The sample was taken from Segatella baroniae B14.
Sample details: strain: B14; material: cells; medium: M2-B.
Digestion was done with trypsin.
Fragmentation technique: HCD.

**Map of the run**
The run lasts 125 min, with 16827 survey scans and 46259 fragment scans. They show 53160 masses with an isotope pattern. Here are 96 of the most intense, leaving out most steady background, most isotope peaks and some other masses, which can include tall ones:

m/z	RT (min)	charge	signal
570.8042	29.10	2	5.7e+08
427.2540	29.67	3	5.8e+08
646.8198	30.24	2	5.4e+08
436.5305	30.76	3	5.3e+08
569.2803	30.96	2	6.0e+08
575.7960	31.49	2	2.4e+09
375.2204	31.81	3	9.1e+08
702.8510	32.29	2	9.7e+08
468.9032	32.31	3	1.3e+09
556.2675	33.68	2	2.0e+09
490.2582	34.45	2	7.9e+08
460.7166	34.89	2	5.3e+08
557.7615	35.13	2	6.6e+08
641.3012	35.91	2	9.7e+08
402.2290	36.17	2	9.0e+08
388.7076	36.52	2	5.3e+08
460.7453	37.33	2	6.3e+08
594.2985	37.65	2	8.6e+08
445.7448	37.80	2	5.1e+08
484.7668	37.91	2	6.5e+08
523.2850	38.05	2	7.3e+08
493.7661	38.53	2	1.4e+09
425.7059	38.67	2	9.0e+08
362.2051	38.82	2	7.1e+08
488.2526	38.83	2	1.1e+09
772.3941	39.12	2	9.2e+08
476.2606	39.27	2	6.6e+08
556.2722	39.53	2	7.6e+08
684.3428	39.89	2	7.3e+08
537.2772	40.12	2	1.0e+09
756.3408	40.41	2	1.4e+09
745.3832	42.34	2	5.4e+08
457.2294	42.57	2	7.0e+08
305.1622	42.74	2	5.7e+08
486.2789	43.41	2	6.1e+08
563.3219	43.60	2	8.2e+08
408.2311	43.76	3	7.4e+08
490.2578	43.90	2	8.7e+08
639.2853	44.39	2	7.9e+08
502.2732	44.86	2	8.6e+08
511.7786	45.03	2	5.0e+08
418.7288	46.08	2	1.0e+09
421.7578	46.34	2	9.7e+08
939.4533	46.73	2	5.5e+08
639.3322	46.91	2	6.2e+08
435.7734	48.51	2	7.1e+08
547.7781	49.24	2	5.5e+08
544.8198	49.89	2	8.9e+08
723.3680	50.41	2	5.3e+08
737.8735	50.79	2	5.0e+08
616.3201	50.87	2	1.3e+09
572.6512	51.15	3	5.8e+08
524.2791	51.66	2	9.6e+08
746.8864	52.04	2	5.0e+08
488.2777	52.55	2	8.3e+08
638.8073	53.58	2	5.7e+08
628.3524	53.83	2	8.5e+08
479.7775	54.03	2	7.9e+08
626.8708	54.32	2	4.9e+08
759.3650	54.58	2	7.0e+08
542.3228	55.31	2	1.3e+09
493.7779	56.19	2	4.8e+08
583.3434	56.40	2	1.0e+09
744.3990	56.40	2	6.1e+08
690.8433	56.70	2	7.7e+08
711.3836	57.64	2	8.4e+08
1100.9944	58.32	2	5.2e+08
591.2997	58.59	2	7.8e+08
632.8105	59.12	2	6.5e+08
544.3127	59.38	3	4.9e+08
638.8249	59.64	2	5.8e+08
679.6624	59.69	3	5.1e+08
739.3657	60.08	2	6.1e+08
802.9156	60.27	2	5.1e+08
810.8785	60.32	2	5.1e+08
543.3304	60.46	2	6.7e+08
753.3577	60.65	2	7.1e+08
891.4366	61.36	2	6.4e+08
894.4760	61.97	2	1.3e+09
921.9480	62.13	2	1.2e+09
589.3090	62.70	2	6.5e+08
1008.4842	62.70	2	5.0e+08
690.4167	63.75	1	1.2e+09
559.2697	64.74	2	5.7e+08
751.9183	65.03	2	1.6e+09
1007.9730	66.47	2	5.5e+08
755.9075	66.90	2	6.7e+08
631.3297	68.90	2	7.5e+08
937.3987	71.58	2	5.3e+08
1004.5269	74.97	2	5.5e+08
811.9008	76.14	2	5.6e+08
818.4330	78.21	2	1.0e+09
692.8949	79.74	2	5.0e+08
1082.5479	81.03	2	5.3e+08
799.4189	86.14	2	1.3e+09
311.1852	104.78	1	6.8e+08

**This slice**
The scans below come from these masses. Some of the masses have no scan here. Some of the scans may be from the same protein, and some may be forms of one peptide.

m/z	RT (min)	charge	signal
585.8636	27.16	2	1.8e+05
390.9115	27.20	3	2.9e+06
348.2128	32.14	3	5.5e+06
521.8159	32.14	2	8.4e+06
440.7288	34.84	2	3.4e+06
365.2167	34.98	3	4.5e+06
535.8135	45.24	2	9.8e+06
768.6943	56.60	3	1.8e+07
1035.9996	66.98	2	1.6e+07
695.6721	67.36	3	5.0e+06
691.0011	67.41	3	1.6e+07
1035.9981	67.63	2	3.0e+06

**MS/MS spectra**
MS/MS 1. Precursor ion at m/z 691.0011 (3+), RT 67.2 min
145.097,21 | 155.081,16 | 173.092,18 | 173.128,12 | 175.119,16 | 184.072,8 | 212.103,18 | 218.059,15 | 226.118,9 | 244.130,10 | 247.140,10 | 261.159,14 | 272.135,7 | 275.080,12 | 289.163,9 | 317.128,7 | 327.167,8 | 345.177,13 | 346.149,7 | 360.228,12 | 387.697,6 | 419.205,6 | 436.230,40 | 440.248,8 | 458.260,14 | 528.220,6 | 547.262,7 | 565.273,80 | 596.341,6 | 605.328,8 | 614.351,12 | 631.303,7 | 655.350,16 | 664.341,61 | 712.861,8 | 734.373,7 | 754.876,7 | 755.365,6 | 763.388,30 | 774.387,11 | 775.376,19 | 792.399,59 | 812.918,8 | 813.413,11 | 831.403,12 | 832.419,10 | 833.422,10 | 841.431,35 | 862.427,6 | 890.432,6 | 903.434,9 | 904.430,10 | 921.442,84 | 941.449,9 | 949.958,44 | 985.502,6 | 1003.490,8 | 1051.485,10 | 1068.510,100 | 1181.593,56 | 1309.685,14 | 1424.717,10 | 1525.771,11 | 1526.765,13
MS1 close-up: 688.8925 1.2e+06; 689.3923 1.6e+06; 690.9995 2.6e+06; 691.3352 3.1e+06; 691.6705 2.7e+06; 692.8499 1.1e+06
Sequences that fit:
- ATGC(cam)GVTDKLFEQVEFNR (prob. 99%)
Source protein: Putative immunoreactive 43 kDa antigen PG32 (PBR_2501, D8DZE1, Segatella baroniae)
Fragment ions: 1068.510 = y8; 921.442 = y7; 565.273 = y4; 664.341 = y5; 792.399 = y6; 1181.593 = y9; 949.958 = y16++; 436.230 = y3; 841.431 = y14++; 763.388 = y12++; 145.097 = a2; 775.376 = y6-NH3; 173.092 = b2; 212.103 = b3-H2O; 155.081 = b2-H2O; 175.119 = y1; 655.350 = y10++; 218.059 = int(GC(cam)); 458.260 = int(TDKL); 261.159 = int(LF); 1309.685 = y10; 1526.765 = y12 isotope; 345.177 = int(TDK); 275.080 = int(GC(cam)G); 1525.771 = y12; 774.387 = y6-H2O; 813.413 = y13++ isotope; 1424.717 = y11; 1051.485 = y8-NH3; 244.130 = int(DK); 832.419 = y14-H2O++; 904.430 = y7-H2O isotope; 903.434 = y7-H2O; 941.449 = y16-NH3++; 289.163 = y2; 1003.490 = b10; 812.918 = y13++; 712.861 = y11++; 327.167 = int(TDK-H2O); 754.876 = y12-NH3++; 547.262 = y4-H2O; 631.303 = b12-H2O++; 317.128 = int(C(cam)GV); 272.135 = y2-NH3; 387.697 = y6-H2O++; 528.220 = b6-H2O; 419.205 = y3-NH3

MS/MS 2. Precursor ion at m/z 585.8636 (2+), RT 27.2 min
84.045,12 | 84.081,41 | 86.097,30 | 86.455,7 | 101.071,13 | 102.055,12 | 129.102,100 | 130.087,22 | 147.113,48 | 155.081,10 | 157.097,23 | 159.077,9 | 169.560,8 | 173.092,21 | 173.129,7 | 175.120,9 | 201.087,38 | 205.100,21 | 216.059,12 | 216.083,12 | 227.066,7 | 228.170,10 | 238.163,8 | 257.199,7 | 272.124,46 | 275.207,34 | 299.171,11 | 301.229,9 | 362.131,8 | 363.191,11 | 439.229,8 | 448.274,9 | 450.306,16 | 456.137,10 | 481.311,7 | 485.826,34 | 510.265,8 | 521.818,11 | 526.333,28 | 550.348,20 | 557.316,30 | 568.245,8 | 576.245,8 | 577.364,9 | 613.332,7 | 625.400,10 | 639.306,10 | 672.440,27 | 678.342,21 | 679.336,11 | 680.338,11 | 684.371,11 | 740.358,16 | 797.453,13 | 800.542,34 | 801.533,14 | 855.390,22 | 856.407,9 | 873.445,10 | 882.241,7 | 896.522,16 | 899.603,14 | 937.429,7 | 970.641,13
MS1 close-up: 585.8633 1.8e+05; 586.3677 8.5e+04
Sequences that fit:
- AEAVKNALVKK (prob. 99%)
Source protein: Putative immunoreactive 43 kDa antigen PG32 (PBR_2501, D8DZE1, Segatella baroniae)
Fragment ions: 129.102 = y1-H2O; 147.113 = y1; 272.124 = b3; 84.081 = imm K-NH3; 201.087 = b2; 800.542 = y7; 275.207 = y2; 485.826 = y9++; 86.097 = imm L/I; 672.440 = y6; 130.087 = y1-NH3; 173.092 = a2; 550.348 = y10++; 896.522 = b9; 450.306 = y8++; 899.603 = y8; 797.453 = b8; 970.641 = y9; 84.045 = imm E-H2O; 102.055 = imm E; 299.171 = int(NAL); 684.371 = b7; 228.170 = int(VK); 257.199 = y2-H2O; 613.332 = b6
Likely interfering peptide: ADQDTEATYR (2+, m/z 585.26): 175.120 = y1; 439.229 = y3; 510.265 = y4; 639.306 = y5; 740.358 = y6; 855.390 = y7

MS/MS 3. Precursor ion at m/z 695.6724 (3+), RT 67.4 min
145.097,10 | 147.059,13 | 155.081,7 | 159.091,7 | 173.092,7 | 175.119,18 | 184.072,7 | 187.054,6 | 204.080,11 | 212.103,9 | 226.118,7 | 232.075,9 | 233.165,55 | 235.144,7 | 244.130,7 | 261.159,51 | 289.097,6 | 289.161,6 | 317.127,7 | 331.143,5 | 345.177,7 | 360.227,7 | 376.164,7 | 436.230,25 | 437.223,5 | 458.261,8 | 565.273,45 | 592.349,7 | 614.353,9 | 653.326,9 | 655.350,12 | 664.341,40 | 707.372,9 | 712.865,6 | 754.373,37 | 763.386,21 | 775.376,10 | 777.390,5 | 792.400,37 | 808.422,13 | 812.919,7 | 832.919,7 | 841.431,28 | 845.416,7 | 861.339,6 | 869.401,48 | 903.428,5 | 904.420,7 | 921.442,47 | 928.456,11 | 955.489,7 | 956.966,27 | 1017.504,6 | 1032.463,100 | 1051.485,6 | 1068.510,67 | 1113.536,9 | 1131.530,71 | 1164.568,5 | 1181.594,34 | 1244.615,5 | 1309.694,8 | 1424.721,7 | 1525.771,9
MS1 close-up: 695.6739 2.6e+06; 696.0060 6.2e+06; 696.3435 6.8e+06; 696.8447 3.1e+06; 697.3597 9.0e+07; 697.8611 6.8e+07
Against scan 1, this peptide measures about 14.01 Da heavier. The peaks in common include scan 1's y10, y10++, y11, y11++, y12, y12++, y13++ and y14++. Shifted by that mass, divided by the ion's charge: that scan's b10 to 1017.504, y16++ to 956.966.
Sequences that fit:
- ATGC(pam)GVTDKLFEQVEFNR (prob. 90%)
Source protein: Putative immunoreactive 43 kDa antigen PG32 (PBR_2501, D8DZE1, Segatella baroniae)
Fragment ions: 1068.510 = y8; 233.165 = int(LF-CO); 261.159 = int(LF); 921.442 = y7; 565.273 = y4; 664.341 = y5; 792.400 = y6; 754.373 = y12-H2O++; 1181.594 = y9; 841.431 = y14++; 956.966 = y16++; 436.230 = y3; 763.386 = y12++; 175.119 = y1; 655.350 = y10++; 204.080 = int(GC(pam)-CO); 928.456 = y15++; 145.097 = a2; 775.376 = y6-NH3; 212.103 = b3-H2O; 232.075 = int(GC(pam)); 1525.771 = y12; 458.261 = int(TDKL); 1309.694 = y10; 345.177 = int(TDK); 904.420 = b9; 1424.721 = y11; 173.092 = b2; 832.919 = y14-NH3++; 155.081 = b2-H2O; 244.130 = int(DK); 812.919 = y13++; 1051.485 = y8-NH3; 712.865 = y11++; 289.097 = int(GC(pam)G); 1017.504 = b10; 289.161 = y2; 1164.568 = b11; 331.143 = int(C(pam)GV); 903.428 = y7-H2O

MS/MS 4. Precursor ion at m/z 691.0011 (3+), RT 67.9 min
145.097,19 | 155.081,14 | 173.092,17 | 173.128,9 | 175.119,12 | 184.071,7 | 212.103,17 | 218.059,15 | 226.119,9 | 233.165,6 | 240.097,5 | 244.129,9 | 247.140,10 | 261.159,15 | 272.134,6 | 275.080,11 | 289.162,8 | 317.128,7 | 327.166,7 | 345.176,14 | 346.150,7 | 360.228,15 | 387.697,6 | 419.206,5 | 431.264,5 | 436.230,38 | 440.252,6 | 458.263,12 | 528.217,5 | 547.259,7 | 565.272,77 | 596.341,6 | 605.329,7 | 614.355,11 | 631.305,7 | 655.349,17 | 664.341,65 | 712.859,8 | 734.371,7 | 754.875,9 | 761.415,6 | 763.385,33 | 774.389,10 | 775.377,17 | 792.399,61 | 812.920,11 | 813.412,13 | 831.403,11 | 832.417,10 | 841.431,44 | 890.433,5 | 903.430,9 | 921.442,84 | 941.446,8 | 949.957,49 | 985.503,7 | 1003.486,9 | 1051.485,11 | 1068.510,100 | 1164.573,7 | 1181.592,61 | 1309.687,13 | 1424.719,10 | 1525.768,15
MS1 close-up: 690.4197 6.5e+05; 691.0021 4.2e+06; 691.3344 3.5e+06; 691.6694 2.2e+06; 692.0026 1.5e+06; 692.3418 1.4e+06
The same precursor as scan 1. The peaks in common include that scan's y10++, y11, y11++, y12, y12++, y13++, y14++ and y16++.
Sequences that fit:
- ATGC(cam)GVTDKLFEQVEFNR (prob. 99%)
Source protein: Putative immunoreactive 43 kDa antigen PG32 (PBR_2501, D8DZE1, Segatella baroniae)
Fragment ions: 1068.510 = y8; 921.442 = y7; 565.272 = y4; 664.341 = y5; 792.399 = y6; 1181.592 = y9; 949.957 = y16++; 841.431 = y14++; 436.230 = y3; 763.385 = y12++; 145.097 = a2; 775.377 = y6-NH3; 173.092 = b2; 212.103 = b3-H2O; 655.349 = y10++; 218.059 = int(GC(cam)); 1525.768 = y12; 261.159 = int(LF); 345.176 = int(TDK); 155.081 = b2-H2O; 1309.687 = y10; 175.119 = y1; 458.263 = int(TDKL); 275.080 = int(GC(cam)G); 1051.485 = y8-NH3; 812.920 = y13++; 1424.719 = y11; 774.389 = y6-H2O; 832.417 = y14-H2O++; 903.430 = y7-H2O; 1003.486 = b10; 754.875 = y12-NH3++; 244.129 = int(DK); 941.446 = y16-NH3++; 289.162 = y2; 712.859 = y11++; 327.166 = int(TDK-H2O); 547.259 = y4-H2O; 317.128 = int(C(cam)GV); 1164.573 = y9-NH3; 387.697 = y6-H2O++; 233.165 = int(LF-CO); 272.134 = y2-NH3; 528.217 = b6-H2O; 419.206 = y3-NH3

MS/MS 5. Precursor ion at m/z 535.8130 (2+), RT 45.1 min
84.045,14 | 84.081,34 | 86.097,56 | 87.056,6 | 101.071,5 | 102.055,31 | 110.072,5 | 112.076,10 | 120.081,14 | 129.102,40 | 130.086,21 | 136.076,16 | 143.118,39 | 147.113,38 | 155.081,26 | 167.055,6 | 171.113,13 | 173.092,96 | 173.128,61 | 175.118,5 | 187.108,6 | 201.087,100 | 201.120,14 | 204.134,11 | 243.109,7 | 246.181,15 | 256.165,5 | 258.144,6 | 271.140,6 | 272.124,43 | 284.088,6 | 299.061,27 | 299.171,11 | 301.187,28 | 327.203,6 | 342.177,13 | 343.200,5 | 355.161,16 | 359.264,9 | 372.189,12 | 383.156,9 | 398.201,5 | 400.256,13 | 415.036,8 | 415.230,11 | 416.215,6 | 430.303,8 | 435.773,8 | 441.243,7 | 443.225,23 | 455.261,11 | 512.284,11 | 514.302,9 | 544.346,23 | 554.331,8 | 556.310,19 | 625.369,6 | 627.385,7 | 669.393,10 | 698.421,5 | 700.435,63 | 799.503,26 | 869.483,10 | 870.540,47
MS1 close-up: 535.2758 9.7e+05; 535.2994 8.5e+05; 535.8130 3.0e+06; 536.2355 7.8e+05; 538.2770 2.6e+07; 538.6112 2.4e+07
Against scan 2, this peptide measures about 100.10 Da lighter. Shared peaks include scan 2's b2, b3 and y1. Shifted by that mass, divided by the ion's charge: that scan's y7 to 700.435 (y6 here), y8 to 799.503 (y7 here), y8++ to 400.256 (y7++ here), y9 to 870.540 (y8 here), y9++ to 435.773 (y8++ here).
Sequences that fit:
- AEAVK(fo)NALVK (prob. 90%)
Source protein: Putative immunoreactive 43 kDa antigen PG32 (PBR_2501, D8DZE1, Segatella baroniae)
Fragment ions: 201.087 = b2; 173.092 = a2; 700.435 = y6; 86.097 = imm L/I; 870.540 = y8; 272.124 = b3; 129.102 = y1-H2O; 143.118 = int(AV-CO); 147.113 = y1; 84.081 = imm K-NH3; 102.055 = imm E; 799.503 = y7; 544.346 = y5; 130.086 = y1-NH3; 246.181 = y2; 84.045 = imm E-H2O; 171.113 = int(AV); 400.256 = y7++; 342.177 = int(K(fo)NA); 455.261 = int(K(fo)NAL); 299.171 = int(NAL); 359.264 = y3; 430.303 = y4; 435.773 = y8++; 441.243 = int(AVK(fo)N); 327.203 = int(AVK(fo)); 87.056 = imm N; 271.140 = int(K(fo)N); 256.165 = int(VK(fo))

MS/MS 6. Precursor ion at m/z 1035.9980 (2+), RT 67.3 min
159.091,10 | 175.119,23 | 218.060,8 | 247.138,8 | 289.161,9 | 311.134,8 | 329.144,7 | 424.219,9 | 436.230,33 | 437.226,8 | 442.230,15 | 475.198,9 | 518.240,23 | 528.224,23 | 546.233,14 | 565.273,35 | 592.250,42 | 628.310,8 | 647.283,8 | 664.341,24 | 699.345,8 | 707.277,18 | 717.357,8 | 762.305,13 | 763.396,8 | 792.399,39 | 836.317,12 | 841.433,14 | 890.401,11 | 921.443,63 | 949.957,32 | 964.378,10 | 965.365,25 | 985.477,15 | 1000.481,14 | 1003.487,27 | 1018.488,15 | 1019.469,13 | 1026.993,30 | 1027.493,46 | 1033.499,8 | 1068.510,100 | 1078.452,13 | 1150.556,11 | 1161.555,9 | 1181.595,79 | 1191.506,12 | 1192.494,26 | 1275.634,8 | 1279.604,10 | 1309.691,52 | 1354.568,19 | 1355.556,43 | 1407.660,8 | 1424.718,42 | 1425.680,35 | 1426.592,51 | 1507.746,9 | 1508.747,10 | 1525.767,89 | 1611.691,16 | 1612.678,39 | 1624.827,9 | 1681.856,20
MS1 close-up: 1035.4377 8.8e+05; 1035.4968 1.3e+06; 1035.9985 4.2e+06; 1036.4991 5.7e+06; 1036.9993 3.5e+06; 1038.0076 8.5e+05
Same neutral mass as scan 1, in a different charge state and at about the same time. The peaks in common include that scan's y7, y8, y9, y10, y11, y12, y14++ and y16++.
Sequences that fit:
- ATGC(cam)GVTDKLFEQVEFNR (prob. 99%)
Source protein: Putative immunoreactive 43 kDa antigen PG32 (PBR_2501, D8DZE1, Segatella baroniae)
Fragment ions: 1068.510 = y8; 1525.767 = y12; 1181.595 = y9; 921.443 = y7; 1309.691 = y10; 1027.493 = precursor-NH3++; 1424.718 = y11; 792.399 = y6; 565.273 = y4; 436.230 = y3; 949.957 = y16++; 1026.993 = precursor-H2O++; 1003.487 = b10; 664.341 = y5; 175.119 = y1; 518.240 = a6; 528.224 = b6-H2O; 1681.856 = y14; 985.477 = b10-H2O; 1000.481 = y17++; 546.233 = b6; 841.433 = y14++; 762.305 = b8; 1150.556 = b11; 890.401 = b9; 1279.604 = b12; 1508.747 = y12-NH3; 289.161 = y2; 1624.827 = y13; 1507.746 = y12-H2O; 218.060 = int(GC(cam)); 647.283 = b7; 1407.660 = b13
Likely interfering peptide: TGTSLWAYNIEENGNMDR (2+, m/z 1035.96): 592.250 = y5; 717.357 = b7; 964.378 = y8; 1191.506 = y10; 1354.568 = y11; 1611.691 = y13

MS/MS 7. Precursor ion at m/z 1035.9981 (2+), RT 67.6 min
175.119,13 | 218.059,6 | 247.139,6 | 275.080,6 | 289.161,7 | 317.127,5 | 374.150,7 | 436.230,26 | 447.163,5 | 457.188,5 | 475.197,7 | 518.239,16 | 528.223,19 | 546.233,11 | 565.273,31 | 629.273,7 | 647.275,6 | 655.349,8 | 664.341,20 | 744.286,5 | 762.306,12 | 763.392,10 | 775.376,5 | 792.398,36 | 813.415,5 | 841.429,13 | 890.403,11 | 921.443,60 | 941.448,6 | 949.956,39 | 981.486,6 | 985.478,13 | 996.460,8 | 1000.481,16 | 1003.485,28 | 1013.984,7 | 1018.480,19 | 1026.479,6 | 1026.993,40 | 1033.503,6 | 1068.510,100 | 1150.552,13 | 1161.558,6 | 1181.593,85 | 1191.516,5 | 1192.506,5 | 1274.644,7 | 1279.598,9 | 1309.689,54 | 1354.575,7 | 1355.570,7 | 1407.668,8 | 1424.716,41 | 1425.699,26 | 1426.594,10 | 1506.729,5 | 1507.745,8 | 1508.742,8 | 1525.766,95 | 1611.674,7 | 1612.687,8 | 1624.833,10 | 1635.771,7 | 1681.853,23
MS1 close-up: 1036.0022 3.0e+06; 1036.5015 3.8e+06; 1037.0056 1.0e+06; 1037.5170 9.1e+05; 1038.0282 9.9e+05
Same neutral mass as scan 1, at another charge and at about the same time. The peaks in common include scan 1's y9, y10, y10++, y11, y12, y12++, y14++ and y16++.
Sequences that fit:
- ATGC(cam)GVTDKLFEQVEFNR (prob. 99%)
Source protein: Putative immunoreactive 43 kDa antigen PG32 (PBR_2501, D8DZE1, Segatella baroniae)
Fragment ions: 1068.510 = y8; 1525.766 = y12; 1181.593 = y9; 921.443 = y7; 1309.689 = y10; 1424.716 = y11; 1026.993 = precursor-H2O++; 949.956 = y16++; 792.398 = y6; 565.273 = y4; 1003.485 = b10; 436.230 = y3; 1681.853 = y14; 664.341 = y5; 528.223 = b6-H2O; 518.239 = a6; 1000.481 = y17++; 175.119 = y1; 841.429 = y14++; 1150.552 = b11; 985.478 = b10-H2O; 762.306 = b8; 546.233 = b6; 890.403 = b9; 1624.833 = y13; 763.392 = y12++; 1279.598 = b12; 1407.668 = b13; 1508.742 = y12-NH3; 1507.745 = y12-H2O; 655.349 = y10++; 289.161 = y2; 1635.771 = b15; 629.273 = b7-H2O; 374.150 = int(GC(cam)GV); 275.080 = int(GC(cam)G); 218.059 = int(GC(cam)); 941.448 = y16-NH3++; 647.275 = b7; 1506.729 = b14; 775.376 = y6-NH3; 447.163 = b5; 317.127 = int(C(cam)GV)

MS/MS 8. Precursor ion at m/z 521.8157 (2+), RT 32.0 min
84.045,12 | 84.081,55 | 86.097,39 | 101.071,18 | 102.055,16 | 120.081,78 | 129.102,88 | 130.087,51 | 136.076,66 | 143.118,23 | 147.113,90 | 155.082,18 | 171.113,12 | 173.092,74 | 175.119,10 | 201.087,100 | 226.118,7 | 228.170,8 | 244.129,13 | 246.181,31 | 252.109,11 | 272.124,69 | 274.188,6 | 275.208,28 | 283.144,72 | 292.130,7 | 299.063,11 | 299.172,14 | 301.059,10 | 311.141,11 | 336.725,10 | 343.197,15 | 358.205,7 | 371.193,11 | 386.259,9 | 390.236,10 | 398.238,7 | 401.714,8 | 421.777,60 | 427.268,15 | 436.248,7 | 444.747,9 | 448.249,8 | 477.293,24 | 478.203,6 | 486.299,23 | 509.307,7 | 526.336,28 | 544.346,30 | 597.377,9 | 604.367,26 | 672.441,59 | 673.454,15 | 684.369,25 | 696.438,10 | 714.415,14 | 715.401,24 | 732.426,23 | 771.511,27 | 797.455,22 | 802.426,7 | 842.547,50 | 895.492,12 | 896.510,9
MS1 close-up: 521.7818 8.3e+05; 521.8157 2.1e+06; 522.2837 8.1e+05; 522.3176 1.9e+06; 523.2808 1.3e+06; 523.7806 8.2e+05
Relative to scan 5, this peptide measures about 27.99 Da lighter. Recurring here: that scan's b2, b3, y1, y2 and y5. Moved by the same mass, divided by the ion's charge: scan 5's y6 to 672.441, y7 to 771.511, y7++ to 386.259, y8 to 842.547, y8++ to 421.777.
Sequences that fit:
- AEAVKNALVK (prob. 99%)
Source protein: Putative immunoreactive 43 kDa antigen PG32 (PBR_2501, D8DZE1, Segatella baroniae)
Fragment ions: 201.087 = b2; 147.113 = y1; 129.102 = y1-H2O; 173.092 = a2; 272.124 = b3; 421.777 = y8++; 672.441 = y6; 84.081 = imm K-NH3; 130.087 = y1-NH3; 842.547 = y8; 86.097 = imm L/I; 246.181 = y2; 544.346 = y5; 771.511 = y7; 684.369 = b7; 477.293 = y9-H2O++; 486.299 = y9++; 143.118 = int(AV-CO); 797.455 = b8; 102.055 = imm E; 427.268 = int(KNAL); 343.197 = a4; 299.172 = int(NAL); 244.129 = a3; 84.045 = imm E-H2O; 171.113 = int(AV); 371.193 = b4; 336.725 = y6++; 386.259 = y7++; 228.170 = y2-H2O; 398.238 = int(NALV)
Likely interfering peptide: FYQTIDKK (2+, m/z 521.78): 275.208 = y2; 311.141 = b2; 390.236 = y3; 604.367 = y5; 732.426 = y6; 895.492 = y7

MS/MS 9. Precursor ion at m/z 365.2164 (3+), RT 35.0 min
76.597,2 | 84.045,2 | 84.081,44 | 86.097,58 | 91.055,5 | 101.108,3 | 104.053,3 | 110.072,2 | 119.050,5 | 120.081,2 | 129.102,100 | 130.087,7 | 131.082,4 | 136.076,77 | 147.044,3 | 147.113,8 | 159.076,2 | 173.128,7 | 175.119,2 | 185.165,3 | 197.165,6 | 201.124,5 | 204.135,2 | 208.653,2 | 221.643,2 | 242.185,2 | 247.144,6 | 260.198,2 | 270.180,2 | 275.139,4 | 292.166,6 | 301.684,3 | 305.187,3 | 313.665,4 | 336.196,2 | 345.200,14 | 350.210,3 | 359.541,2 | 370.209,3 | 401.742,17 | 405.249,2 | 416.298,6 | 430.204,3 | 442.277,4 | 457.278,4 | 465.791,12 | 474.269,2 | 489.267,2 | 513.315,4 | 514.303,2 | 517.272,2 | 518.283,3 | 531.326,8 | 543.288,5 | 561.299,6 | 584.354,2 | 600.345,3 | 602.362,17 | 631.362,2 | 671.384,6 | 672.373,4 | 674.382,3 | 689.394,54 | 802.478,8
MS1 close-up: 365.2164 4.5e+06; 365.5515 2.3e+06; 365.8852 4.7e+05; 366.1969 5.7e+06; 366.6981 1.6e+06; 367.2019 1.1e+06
Sequences that fit:
- YKISADRLK (prob. 99%)
Source protein: Putative immunoreactive 43 kDa antigen PG32 (PBR_2501, D8DZE1, Segatella baroniae)
Fragment ions: 129.102 = y1-H2O; 136.076 = imm Y; 86.097 = imm L/I; 689.394 = y6; 84.081 = imm K-NH3; 401.742 = y7++; 602.362 = y5; 345.200 = y6++; 465.791 = y8++; 802.478 = y7; 531.326 = y4; 147.113 = y1; 130.087 = y1-NH3; 173.128 = int(IS-CO); 292.166 = b2; 416.298 = y3; 671.384 = y6-H2O; 201.124 = int(IS); 457.278 = y8-NH3++; 275.139 = b2-NH3; 672.373 = y6-NH3; 513.315 = y4-H2O; 131.082 = int(SA-CO); 430.204 = int(SADR); 101.108 = imm K; 301.684 = y5++; 208.653 = y3++; 474.269 = b8++; 514.303 = y4-NH3; 359.541 = precursor-NH3+++; 260.198 = y2; 405.249 = b3; 336.196 = y6-H2O++; 242.185 = y2-H2O; 159.076 = int(SA); 584.354 = y5-H2O

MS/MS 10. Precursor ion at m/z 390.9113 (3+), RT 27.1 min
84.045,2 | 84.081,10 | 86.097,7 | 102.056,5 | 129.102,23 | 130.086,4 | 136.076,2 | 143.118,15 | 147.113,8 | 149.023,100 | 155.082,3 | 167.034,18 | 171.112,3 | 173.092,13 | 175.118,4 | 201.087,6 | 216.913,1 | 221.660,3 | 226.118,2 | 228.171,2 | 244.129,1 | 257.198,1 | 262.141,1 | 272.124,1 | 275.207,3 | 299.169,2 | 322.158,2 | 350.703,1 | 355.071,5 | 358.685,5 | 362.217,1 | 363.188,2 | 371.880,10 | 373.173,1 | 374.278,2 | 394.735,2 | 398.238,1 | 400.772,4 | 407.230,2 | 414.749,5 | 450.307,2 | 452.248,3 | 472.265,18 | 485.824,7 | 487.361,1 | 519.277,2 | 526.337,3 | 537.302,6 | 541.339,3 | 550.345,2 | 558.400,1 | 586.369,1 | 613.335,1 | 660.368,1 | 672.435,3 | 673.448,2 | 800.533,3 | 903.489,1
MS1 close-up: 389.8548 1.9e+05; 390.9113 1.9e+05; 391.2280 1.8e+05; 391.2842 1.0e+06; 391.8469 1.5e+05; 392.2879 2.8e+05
Same neutral mass as scan 2, at another charge and at about the same time. Shared peaks include scan 2's b6, y1, y2, y6, y7, y8++, y9++ and y10++.
Sequences that fit:
- AEAVKNALVKK (prob. 99%)
Source protein: Putative immunoreactive 43 kDa antigen PG32 (PBR_2501, D8DZE1, Segatella baroniae)
Fragment ions: 129.102 = y1-H2O; 173.092 = a2; 84.081 = imm K-NH3; 147.113 = y1; 86.097 = imm L/I; 485.824 = y9++; 201.087 = b2; 102.056 = imm E; 400.772 = y7++; 130.086 = y1-NH3; 672.435 = y6; 800.533 = y7; 541.339 = y10-H2O++; 275.207 = y2; 84.045 = imm E-H2O; 550.345 = y10++; 450.307 = y8++; 299.169 = int(NAL); 374.278 = y3; 244.129 = a3; 272.124 = b3; 487.361 = y4; 558.400 = y5; 613.335 = b6; 398.238 = int(NALV); 257.198 = y2-H2O

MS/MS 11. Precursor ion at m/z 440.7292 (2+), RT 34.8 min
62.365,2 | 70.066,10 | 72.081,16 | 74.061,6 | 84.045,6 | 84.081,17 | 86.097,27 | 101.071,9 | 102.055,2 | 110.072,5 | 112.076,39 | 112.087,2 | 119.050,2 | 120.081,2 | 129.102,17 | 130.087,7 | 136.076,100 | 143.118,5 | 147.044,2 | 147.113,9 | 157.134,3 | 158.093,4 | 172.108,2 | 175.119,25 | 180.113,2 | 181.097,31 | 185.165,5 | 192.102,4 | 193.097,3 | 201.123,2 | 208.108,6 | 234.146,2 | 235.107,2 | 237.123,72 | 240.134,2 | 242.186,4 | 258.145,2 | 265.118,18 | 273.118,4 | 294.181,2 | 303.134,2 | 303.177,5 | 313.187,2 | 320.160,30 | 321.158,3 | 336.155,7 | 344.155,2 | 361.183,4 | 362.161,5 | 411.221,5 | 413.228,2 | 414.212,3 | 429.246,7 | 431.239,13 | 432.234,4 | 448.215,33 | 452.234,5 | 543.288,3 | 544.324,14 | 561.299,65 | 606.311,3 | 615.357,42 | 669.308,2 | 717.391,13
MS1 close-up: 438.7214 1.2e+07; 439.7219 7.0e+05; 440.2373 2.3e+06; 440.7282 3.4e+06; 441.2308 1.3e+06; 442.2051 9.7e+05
Sequences that fit:
- YK(fo)ISADR (prob. 90%)
Source protein: Putative immunoreactive 43 kDa antigen PG32 (PBR_2501, D8DZE1, Segatella baroniae)
Fragment ions: 136.076 = imm Y; 561.299 = y5; 448.215 = y4; 320.160 = b2; 86.097 = imm L/I; 175.119 = y1; 717.391 = y6; 361.183 = y3; 158.093 = y1-NH3; 273.118 = y2-NH3; 543.288 = y5-H2O; 344.155 = y3-NH3; 303.134 = b2-NH3; 201.123 = int(IS); 112.087 = imm R-NH3

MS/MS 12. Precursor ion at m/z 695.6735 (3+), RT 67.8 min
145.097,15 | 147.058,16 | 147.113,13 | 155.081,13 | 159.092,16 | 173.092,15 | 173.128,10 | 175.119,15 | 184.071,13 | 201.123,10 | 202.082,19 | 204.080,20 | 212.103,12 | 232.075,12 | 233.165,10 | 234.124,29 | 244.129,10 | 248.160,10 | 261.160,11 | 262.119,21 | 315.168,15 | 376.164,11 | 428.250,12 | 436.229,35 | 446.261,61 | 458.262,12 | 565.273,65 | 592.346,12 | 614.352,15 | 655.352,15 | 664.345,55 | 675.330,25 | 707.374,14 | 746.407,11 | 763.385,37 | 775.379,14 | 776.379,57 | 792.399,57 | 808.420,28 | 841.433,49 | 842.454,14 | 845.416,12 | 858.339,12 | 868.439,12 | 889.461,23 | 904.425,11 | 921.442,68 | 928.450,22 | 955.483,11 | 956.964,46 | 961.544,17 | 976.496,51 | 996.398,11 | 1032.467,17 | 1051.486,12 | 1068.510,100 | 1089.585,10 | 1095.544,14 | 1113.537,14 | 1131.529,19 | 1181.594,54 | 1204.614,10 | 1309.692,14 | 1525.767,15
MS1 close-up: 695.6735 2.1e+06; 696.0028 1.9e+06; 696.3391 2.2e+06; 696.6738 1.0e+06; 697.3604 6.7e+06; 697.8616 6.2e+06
The same precursor as scan 3 and at about the same time. Shared peaks include scan 3's y9, y10, y10++, y12, y12++, y14++, y15++ and y16++.
Sequences that fit:
- ATGC(pam)GVTDKLFEQVEFNR (prob. 90%)
Source protein: Putative immunoreactive 43 kDa antigen PG32 (PBR_2501, D8DZE1, Segatella baroniae)
Fragment ions: 1068.510 = y8; 921.442 = y7; 565.273 = y4; 792.399 = y6; 664.345 = y5; 1181.594 = y9; 841.433 = y14++; 956.964 = y16++; 763.385 = y12++; 436.229 = y3; 234.124 = int(FN-CO); 928.450 = y15++; 262.119 = int(FN); 204.080 = int(GC(pam)-CO); 175.119 = y1; 1525.767 = y12; 173.092 = b2; 655.352 = y10++; 145.097 = a2; 1309.692 = y10; 775.379 = y6-NH3; 155.081 = b2-H2O; 1051.486 = y8-NH3; 458.262 = int(TDKL); 232.075 = int(GC(pam)); 212.103 = b3-H2O; 261.160 = int(LF); 904.425 = b9; 201.123 = int(VT); 233.165 = int(LF-CO); 173.128 = int(VT-CO); 244.129 = int(DK)

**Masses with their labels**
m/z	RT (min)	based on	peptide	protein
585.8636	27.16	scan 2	AEAVKNALVKK	Putative immunoreactive 43 kDa antigen PG32 (D8DZE1)
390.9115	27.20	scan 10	AEAVKNALVKK	Putative immunoreactive 43 kDa antigen PG32 (D8DZE1)
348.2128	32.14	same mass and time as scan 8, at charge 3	AEAVKNALVK	Putative immunoreactive 43 kDa antigen PG32 (D8DZE1)
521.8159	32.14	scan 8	AEAVKNALVK	Putative immunoreactive 43 kDa antigen PG32 (D8DZE1)
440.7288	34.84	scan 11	YK(fo)ISADR	Putative immunoreactive 43 kDa antigen PG32 (D8DZE1)
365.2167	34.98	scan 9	YKISADRLK	Putative immunoreactive 43 kDa antigen PG32 (D8DZE1)
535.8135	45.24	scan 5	AEAVK(fo)NALVK	Putative immunoreactive 43 kDa antigen PG32 (D8DZE1)
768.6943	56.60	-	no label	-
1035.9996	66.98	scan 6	ATGC(cam)GVTDKLFEQVEFNR	Putative immunoreactive 43 kDa antigen PG32 (D8DZE1)
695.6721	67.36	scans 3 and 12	ATGC(pam)GVTDKLFEQVEFNR	Putative immunoreactive 43 kDa antigen PG32 (D8DZE1)
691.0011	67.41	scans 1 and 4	ATGC(cam)GVTDKLFEQVEFNR	Putative immunoreactive 43 kDa antigen PG32 (D8DZE1)
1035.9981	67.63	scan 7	ATGC(cam)GVTDKLFEQVEFNR	Putative immunoreactive 43 kDa antigen PG32 (D8DZE1)

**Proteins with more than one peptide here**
- Scans 1, 2, 3, 4, 5, 6, 7, 8, 9, 10, 11 and 12: 5 peptides of Putative immunoreactive 43 kDa antigen PG32 (PBR_2501, D8DZE1, Segatella baroniae). These scans cover residues 331-368 of its 378 residues.